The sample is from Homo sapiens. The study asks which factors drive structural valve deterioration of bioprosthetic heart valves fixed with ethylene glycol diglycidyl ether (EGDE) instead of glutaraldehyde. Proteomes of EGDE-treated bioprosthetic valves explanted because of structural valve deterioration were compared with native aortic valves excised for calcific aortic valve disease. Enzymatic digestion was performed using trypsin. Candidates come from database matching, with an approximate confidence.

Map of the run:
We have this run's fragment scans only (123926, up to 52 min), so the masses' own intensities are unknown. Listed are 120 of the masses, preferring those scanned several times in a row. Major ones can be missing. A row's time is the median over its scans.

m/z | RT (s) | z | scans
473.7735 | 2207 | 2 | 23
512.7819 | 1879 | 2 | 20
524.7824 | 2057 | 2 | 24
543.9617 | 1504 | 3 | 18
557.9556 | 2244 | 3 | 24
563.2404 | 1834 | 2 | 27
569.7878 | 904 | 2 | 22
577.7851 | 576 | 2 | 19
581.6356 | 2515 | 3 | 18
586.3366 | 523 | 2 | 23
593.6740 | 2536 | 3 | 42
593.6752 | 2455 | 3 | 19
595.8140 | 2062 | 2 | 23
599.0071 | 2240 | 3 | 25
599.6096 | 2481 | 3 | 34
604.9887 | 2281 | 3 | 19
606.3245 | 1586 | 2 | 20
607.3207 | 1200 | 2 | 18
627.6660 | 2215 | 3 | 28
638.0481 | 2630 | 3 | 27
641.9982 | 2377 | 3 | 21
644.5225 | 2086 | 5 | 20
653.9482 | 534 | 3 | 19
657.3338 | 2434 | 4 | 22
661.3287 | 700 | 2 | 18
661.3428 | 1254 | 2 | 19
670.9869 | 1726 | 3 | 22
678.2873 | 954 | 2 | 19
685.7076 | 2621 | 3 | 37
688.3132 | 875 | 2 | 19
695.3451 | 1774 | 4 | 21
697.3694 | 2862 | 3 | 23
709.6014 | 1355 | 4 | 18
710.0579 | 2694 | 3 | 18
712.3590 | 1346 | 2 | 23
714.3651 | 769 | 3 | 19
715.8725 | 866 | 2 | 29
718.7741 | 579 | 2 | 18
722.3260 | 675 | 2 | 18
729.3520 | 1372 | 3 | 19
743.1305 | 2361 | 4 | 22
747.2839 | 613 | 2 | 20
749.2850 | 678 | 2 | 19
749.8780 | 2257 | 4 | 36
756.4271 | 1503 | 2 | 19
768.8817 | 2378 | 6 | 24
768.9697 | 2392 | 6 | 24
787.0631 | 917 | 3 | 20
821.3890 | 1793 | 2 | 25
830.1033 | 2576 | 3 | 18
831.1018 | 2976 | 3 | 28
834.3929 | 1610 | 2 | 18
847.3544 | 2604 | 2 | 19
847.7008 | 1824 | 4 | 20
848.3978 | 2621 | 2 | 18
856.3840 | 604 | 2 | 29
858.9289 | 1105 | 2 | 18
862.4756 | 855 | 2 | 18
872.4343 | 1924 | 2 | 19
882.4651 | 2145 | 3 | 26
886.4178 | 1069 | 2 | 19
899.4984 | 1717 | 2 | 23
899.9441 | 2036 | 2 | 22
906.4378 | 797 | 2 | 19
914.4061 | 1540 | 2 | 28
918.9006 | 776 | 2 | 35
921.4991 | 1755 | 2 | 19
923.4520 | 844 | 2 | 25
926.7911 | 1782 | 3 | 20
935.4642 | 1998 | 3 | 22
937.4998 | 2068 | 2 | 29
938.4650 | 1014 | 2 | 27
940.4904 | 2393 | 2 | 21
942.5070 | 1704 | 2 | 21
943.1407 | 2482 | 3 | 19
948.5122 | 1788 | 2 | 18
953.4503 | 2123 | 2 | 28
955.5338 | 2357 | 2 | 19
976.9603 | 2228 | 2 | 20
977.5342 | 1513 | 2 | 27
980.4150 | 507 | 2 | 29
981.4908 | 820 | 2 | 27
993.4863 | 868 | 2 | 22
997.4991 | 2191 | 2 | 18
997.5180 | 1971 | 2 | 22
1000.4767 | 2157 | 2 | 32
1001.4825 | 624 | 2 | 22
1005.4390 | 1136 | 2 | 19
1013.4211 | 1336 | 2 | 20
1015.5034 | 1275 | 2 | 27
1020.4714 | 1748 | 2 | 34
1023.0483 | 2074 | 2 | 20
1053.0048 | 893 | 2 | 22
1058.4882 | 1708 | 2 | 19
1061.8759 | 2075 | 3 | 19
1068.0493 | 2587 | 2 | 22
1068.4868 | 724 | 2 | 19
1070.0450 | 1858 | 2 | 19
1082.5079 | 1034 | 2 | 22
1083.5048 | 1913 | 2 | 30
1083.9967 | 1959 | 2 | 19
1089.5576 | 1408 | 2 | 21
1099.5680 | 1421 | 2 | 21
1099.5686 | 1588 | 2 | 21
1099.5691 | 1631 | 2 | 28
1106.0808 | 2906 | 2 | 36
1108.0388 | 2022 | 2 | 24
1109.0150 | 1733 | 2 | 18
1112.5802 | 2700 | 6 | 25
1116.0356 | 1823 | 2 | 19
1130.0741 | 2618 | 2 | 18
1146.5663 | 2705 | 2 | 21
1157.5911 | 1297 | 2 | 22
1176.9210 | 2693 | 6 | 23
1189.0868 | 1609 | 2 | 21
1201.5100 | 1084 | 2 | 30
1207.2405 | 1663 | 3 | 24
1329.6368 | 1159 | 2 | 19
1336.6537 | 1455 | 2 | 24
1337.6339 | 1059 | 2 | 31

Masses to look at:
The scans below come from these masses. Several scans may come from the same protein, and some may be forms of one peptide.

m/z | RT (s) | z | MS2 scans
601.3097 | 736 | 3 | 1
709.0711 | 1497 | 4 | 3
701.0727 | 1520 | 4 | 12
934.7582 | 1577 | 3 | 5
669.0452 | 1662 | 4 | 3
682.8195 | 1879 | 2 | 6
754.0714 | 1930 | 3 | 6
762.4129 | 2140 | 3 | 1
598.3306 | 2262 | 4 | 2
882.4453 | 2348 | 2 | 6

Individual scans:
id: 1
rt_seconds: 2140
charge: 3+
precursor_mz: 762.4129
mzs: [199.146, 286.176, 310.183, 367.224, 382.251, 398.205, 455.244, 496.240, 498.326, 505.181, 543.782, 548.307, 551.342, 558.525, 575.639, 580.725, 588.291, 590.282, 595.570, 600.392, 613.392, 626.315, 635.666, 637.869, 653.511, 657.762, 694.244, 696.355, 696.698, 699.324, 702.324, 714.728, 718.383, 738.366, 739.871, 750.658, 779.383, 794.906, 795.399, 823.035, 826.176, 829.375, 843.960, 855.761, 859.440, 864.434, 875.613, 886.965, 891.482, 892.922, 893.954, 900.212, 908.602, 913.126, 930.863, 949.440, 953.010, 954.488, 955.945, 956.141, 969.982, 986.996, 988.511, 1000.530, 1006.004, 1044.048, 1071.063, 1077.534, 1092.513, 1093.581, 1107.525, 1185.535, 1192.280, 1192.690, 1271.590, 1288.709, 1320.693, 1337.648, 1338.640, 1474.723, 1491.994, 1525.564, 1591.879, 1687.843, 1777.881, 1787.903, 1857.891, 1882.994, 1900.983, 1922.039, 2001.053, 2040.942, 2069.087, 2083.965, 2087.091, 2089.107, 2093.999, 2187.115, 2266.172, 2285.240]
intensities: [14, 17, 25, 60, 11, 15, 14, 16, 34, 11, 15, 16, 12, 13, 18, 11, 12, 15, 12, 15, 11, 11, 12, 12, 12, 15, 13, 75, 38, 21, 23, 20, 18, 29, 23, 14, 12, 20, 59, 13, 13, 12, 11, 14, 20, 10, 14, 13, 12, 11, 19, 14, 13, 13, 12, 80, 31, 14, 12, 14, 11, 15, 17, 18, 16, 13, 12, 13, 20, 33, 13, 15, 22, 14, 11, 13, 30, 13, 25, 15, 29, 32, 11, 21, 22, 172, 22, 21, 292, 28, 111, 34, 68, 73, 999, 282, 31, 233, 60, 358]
Peak labels:
y3: 496.240
y6: 795.399
y6++: 398.205
y10: 1337.648
y11: 1474.723
y14: 1787.903
y15: 1900.983
y16++: 1000.530
y17: 2087.091
y17++: 1044.048
y18++: 1093.581
b2: 199.146
b3: 286.176
b5: 498.326
y8-NH3: 1077.534
y15-H2O: 1882.994
y17-H2O: 2069.087
prec: 2285.240
Peptide call: VVSVLTVLHQDWLNGKE[Carbamidomethyl]YK (prob. 0.65); VVSVLTVLHQDWLNGK[Carbamidomethyl]EYK (prob. 0.05)
Too few site-determining ions to place the modification firmly.
Source protein: Immunoglobulin gamma-1 heavy chain (P0DOX5) (or a close relative), if the peptide is right

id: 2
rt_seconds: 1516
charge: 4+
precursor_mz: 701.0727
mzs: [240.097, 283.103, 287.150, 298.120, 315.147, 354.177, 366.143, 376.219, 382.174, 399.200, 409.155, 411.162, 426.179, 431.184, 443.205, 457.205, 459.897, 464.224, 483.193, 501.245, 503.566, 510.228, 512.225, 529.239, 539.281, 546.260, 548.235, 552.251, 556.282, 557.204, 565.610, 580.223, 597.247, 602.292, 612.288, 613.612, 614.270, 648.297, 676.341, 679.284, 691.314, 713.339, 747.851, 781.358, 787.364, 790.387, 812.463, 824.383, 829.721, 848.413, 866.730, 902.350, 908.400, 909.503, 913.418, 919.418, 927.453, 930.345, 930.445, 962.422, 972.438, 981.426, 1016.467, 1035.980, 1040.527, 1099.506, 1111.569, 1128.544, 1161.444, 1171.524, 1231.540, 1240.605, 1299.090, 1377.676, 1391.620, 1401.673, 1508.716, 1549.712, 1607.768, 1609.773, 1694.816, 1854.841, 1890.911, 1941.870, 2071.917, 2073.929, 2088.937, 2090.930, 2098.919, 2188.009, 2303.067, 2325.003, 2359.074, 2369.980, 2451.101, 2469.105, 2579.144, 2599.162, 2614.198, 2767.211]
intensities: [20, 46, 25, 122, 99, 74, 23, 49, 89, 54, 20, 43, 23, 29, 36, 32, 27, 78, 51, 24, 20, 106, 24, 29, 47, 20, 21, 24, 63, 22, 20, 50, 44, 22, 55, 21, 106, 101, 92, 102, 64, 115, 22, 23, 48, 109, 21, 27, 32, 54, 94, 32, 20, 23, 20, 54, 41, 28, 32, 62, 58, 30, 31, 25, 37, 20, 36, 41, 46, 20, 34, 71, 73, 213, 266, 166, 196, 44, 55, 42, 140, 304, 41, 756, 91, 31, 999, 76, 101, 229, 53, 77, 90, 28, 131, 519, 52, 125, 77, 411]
Peak labels:
y3: 376.219
y4: 539.281
y5: 676.341
y6: 790.387
y7: 927.453
y7++: 464.224
y8: 1040.527
y9: 1111.569
y9++: 556.282
y10: 1240.605
y11: 1377.676
y11+++: 459.897
y12: 1508.716
y12+++: 503.566
y13: 1607.768
y14: 1694.816
y14+++: 565.610
y15: 1854.841
y16: 1941.870
y17: 2088.937
y18: 2188.009
y20: 2359.074
y21+++: 829.721
b2: 315.147
b3: 443.205
b5: 614.270
b6: 713.339
y10-NH3++: 612.288
y15-NH3++: 919.418
y16-H2O++: 962.422
y17-NH3: 2071.917
y17-H2O++: 1035.980
y20-NH3++: 1171.524
y21-H2O: 2469.105
y22-H2O++: 1299.090
b2-NH3: 298.120
b3-NH3: 426.179
b4-NH3: 483.193
b5-NH3: 597.247
a2: 287.150
internal QGNV: 399.200
Peptide call: WQQGNVFSC[Carbamidomethyl]SVMHEALHNHYTQK (prob. 0.99)
Source protein: Immunoglobulin gamma-1 heavy chain (P0DOX5) (or a close relative)

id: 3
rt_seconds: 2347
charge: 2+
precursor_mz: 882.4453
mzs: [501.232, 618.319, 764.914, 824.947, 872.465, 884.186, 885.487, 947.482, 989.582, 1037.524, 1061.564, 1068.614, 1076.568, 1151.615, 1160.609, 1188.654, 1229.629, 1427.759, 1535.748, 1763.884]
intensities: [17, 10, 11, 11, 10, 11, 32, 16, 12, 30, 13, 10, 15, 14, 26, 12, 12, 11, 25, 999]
Peak labels:
y6: 618.319
y9: 947.482
y11: 1188.654
y14: 1535.748
y15++: 824.947
prec: 1763.884
Peptide call: DLMTDLKSEISGDLAR (prob. 0.90)
Source protein: Annexin A6 (ANXA6, P08133)

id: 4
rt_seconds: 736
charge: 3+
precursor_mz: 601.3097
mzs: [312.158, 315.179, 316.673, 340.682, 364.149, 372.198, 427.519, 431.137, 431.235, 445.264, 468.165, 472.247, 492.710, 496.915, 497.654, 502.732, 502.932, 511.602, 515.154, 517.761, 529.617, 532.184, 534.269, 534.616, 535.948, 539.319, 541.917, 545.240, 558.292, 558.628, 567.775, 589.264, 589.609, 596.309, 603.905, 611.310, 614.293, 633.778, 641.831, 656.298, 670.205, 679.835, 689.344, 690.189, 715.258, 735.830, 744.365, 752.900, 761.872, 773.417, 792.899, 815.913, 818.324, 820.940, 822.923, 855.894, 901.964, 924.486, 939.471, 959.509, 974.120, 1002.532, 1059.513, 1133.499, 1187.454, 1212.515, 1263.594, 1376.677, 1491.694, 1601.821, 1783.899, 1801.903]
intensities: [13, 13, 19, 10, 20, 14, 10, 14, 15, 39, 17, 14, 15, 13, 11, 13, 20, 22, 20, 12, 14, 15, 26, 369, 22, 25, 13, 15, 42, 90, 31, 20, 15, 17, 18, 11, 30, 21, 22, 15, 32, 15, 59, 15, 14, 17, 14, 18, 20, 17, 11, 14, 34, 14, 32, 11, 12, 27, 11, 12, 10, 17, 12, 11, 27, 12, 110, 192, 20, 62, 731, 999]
Peak labels:
y3: 445.264
y10++: 567.775
y11: 1263.594
y12: 1376.677
y13++: 752.900
y14: 1601.821
y14+++: 534.616
y15+++: 558.292
b5: 539.319
b9++: 472.247
y5-NH3: 614.293
y12-H2O++: 679.835
y14-NH3++: 792.899
prec: 1801.903
Peptide call: EAPKIETSSLDGENRR (prob. 0.90)
Source protein: Nidogen-2 (NID2, Q14112)

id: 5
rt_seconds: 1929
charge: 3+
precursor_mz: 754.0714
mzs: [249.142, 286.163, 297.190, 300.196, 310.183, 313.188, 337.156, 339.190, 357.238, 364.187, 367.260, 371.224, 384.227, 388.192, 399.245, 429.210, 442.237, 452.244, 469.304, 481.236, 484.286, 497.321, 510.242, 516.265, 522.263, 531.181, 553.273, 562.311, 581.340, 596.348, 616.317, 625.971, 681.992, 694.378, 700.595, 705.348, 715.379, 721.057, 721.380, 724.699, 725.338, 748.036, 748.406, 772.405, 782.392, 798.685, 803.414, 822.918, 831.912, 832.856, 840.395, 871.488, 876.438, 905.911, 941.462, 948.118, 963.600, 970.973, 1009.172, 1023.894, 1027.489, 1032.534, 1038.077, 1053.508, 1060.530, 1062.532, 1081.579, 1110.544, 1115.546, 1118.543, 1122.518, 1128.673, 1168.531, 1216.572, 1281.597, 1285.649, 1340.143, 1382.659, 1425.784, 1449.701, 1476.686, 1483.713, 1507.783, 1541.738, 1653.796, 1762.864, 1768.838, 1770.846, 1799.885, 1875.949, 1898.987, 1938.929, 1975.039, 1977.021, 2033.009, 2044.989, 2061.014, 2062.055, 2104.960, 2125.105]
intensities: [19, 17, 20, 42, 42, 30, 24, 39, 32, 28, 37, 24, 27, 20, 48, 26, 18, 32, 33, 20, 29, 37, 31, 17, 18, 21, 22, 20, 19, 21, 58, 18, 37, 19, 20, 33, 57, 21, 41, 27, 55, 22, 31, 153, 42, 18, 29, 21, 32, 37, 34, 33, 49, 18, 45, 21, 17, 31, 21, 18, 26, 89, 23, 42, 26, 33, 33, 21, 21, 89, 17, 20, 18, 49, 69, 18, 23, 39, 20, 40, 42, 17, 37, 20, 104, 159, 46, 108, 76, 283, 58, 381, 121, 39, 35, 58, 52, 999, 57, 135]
Peak labels: none made
Peptide call: no reliable match

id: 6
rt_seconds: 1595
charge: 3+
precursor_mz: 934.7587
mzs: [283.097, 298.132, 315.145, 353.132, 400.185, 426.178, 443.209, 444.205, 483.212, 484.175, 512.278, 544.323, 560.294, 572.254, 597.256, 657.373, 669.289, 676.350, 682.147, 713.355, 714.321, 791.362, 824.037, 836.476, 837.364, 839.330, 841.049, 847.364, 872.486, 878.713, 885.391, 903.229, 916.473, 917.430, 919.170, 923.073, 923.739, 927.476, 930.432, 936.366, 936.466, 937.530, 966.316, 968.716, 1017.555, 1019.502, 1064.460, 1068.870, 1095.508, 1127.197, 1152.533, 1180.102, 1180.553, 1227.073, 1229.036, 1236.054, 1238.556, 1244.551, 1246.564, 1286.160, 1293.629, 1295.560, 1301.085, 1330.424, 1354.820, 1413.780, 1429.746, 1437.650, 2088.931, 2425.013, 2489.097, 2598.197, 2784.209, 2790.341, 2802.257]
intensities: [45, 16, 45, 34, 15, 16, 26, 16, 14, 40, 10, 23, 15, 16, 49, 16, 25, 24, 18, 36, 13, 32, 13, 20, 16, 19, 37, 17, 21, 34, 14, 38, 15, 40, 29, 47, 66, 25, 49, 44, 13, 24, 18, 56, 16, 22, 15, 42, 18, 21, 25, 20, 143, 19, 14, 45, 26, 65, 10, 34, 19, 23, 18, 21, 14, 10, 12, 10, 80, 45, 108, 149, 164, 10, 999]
Peak labels:
y5: 676.350
y17: 2088.931
y21++: 1244.551
b2: 315.145
b6: 714.321
y21-NH3++: 1236.054
y22-H2O: 2598.197
b3-H2O: 426.178
b4-NH3: 484.175
prec: 2802.257
Peptide call: WQEGNVFSC[Carbamidomethyl]SVMHEALHNHYTQK (prob. 0.50)
Source protein: Immunoglobulin heavy constant gamma 4 (IGHG4, P01861), if the peptide is right

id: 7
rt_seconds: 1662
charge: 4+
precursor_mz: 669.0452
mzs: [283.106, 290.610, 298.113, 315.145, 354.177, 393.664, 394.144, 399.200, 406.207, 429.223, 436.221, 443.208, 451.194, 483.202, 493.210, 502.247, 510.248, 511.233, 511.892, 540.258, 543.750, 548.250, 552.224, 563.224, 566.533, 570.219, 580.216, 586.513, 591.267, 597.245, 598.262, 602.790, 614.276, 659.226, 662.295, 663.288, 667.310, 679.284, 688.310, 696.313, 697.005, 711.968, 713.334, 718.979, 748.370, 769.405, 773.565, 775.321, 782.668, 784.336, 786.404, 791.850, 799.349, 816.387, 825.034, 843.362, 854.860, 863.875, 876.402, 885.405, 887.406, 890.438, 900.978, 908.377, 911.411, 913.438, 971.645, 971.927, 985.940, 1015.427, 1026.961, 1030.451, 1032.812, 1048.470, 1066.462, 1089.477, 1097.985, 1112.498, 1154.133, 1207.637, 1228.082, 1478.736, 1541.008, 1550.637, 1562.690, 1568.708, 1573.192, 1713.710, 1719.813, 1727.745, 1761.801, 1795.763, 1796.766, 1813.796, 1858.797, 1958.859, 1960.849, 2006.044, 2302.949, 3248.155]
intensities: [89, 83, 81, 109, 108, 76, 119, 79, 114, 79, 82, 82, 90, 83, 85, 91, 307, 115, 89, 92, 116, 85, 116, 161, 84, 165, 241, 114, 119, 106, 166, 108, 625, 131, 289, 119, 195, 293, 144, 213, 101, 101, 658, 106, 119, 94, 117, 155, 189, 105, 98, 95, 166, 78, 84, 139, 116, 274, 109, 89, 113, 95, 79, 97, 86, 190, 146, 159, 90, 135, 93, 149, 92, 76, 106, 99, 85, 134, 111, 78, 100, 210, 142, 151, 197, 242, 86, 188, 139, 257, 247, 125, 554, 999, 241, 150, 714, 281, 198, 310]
Relative to scan 2, the neutral mass is about 128.11 Da lighter. Shared peaks include scan 2's b2, b3, b5 and b6. Moved by the same mass: that scan's y7 to 799.349 (y6 here), y10 to 1112.498 (y9 here), y16 to 1813.796 (y15 here), y17 to 1960.849 (y16 here).
Peak labels:
y4: 548.250
y5: 662.295
y6: 799.349
y9: 1112.498
y14++: 863.875
y15: 1813.796
y16: 1960.849
y17++: 1030.451
b2: 315.145
b3: 443.208
b5: 614.276
b6: 713.334
y14-H2O++: 854.860
y15-H2O: 1795.763
y15-NH3: 1796.766
y16-H2O++: 971.927
b2-NH3: 298.113
b4-NH3: 483.202
b5-NH3: 597.245
b6-NH3: 696.313
b7-NH3: 843.362
b9-H2O: 1089.477
internal QGNV: 399.200
Peptide call: WQQGNVFSC[Carbamidomethyl]SVMHEALHNHYTQ (prob. 0.90)
Source protein: Immunoglobulin gamma-1 heavy chain (P0DOX5) (or a close relative)

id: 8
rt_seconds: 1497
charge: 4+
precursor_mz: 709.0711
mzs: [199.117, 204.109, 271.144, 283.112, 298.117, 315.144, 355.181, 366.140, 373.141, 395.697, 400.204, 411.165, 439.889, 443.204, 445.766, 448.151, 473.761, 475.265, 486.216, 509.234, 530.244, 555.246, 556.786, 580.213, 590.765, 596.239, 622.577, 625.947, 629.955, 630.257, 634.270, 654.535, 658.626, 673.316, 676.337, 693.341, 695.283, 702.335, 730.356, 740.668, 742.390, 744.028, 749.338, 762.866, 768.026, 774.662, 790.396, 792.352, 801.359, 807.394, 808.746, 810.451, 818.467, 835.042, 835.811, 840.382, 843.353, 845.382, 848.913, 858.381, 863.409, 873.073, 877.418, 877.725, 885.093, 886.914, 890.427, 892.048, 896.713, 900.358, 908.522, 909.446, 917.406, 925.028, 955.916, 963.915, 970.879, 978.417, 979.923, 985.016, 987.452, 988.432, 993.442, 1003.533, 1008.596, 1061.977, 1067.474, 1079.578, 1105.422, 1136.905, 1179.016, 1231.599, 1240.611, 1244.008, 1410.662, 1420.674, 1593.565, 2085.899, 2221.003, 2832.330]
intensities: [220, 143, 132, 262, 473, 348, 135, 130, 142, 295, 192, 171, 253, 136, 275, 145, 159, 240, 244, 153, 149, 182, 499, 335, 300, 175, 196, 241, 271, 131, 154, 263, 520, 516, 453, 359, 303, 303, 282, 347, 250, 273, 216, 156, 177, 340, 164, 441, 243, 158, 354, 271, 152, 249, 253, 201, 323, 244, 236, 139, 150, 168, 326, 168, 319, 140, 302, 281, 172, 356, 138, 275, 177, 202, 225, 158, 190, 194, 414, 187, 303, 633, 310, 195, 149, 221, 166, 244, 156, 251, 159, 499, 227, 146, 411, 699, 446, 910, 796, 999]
Peak labels: none made
Peptide call: no peptide assigned

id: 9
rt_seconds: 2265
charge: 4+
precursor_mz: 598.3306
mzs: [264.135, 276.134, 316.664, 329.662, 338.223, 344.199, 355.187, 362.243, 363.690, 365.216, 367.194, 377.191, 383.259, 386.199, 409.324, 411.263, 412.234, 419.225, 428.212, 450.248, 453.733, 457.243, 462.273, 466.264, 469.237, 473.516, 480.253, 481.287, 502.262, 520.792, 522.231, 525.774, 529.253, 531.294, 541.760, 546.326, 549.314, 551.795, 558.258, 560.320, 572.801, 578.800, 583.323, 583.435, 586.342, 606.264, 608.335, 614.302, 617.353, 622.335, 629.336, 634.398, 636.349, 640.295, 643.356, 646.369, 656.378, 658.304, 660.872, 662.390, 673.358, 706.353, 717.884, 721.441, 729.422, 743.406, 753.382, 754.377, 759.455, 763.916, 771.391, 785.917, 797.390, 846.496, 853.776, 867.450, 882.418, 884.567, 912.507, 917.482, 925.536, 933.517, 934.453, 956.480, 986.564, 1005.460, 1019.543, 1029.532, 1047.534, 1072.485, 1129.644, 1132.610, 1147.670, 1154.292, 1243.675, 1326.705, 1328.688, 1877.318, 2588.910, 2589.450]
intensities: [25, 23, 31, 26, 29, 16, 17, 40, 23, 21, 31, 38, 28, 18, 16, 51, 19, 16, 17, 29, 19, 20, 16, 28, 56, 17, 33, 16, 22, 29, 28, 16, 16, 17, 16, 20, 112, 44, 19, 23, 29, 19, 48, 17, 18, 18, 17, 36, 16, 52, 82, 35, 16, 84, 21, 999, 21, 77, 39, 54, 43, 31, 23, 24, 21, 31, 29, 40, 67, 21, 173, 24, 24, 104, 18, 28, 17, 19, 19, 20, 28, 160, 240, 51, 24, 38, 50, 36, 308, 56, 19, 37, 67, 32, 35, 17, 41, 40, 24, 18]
Peak labels:
y3: 450.248
y4: 549.314
y5: 646.369
y6: 759.455
y7: 846.496
y8: 933.517
b6: 658.304
b6++: 329.662
b7: 771.391
b7++: 386.199
b8: 934.453
b9: 1047.534
b10++: 572.801
b11: 1243.675
b11++: 622.335
y5-NH3: 629.336
y10-H2O: 1129.644
b6-H2O: 640.295
b7-H2O: 753.382
b7-H2O++: 377.191
b9-H2O: 1029.532
b12-H2O: 1326.705
b14-H2O++: 763.916
b17-H2O++: 912.507
a9: 1019.543
internal FQ: 276.134
internal PVF: 344.199
internal LPVT: 411.263
Peptide call: HHGPQTLYLPVTLSSIPVFQR (prob. 0.99)
Source protein: Neutral alpha-glucosidase AB (GANAB, Q14697)

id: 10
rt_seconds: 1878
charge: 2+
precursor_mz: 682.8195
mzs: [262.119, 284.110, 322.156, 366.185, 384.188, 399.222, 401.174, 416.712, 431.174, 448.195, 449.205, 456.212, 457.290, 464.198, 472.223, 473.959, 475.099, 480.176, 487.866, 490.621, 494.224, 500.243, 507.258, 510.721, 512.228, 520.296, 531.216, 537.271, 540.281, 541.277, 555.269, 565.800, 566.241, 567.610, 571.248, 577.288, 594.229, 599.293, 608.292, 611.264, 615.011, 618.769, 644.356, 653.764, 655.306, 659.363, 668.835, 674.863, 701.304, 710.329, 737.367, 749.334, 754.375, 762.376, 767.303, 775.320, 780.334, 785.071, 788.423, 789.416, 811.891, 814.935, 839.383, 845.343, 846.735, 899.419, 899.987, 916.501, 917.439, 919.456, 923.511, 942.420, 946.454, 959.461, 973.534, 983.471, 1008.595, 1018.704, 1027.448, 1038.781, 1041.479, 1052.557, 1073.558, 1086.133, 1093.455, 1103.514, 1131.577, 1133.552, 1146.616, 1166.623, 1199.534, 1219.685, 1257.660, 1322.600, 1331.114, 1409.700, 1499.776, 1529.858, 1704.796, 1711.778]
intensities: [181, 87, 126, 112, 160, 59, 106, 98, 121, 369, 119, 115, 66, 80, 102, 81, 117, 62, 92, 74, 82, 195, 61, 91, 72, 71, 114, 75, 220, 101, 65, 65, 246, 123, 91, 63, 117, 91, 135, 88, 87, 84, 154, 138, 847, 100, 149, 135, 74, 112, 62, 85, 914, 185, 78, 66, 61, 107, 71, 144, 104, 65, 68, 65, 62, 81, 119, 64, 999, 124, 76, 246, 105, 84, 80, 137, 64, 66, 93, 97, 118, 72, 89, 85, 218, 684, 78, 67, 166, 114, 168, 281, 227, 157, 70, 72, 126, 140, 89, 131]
Peak labels:
y3: 384.188
y5: 540.281
y6: 655.306
y7: 754.375
y8: 917.439
y9: 1103.514
b2: 262.119
b3: 448.195
b4: 611.264
b5: 710.329
y8-H2O: 899.419
b3-NH3: 431.174
b4-NH3: 594.229
b9-NH3: 1093.455
Peptide call: FNWYVDGVEVH (prob. 0.99)
Source protein: Immunoglobulin gamma-1 heavy chain (P0DOX5) (or a close relative)

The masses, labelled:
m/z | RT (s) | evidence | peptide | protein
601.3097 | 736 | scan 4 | EAPKIETSSLDGENRR | NID2
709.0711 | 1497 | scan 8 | unlabelled | -
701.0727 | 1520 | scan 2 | WQQGNVFSC[Carbamidomethyl]SVMHEALHNHYTQK | Immunoglobulin gamma-1 heavy chain (P0DOX5) (or a close relative)
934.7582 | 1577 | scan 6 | WQEGNVFSC[Carbamidomethyl]SVMHEALHNHYTQK (only a guess) | IGHG4, if the peptide is right
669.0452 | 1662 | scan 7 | WQQGNVFSC[Carbamidomethyl]SVMHEALHNHYTQ | Immunoglobulin gamma-1 heavy chain (P0DOX5) (or a close relative)
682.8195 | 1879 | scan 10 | FNWYVDGVEVH | Immunoglobulin gamma-1 heavy chain (P0DOX5) (or a close relative)
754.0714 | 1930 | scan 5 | unlabelled | -
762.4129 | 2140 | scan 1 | VVSVLTVLHQDWLNGKE[Carbamidomethyl]YK (uncertain) | Immunoglobulin gamma-1 heavy chain (P0DOX5) (or a close relative), if the peptide is right
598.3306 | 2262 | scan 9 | HHGPQTLYLPVTLSSIPVFQR | GANAB
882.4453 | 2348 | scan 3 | DLMTDLKSEISGDLAR | ANXA6

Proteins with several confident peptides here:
- Scans 2, 7 and 10: 3 peptides of Immunoglobulin gamma-1 heavy chain (P0DOX5). These scans cover residues 277-287 and 419-441 of its 449 residues. Each could also come from a close relative. Scan 1 may belong here too.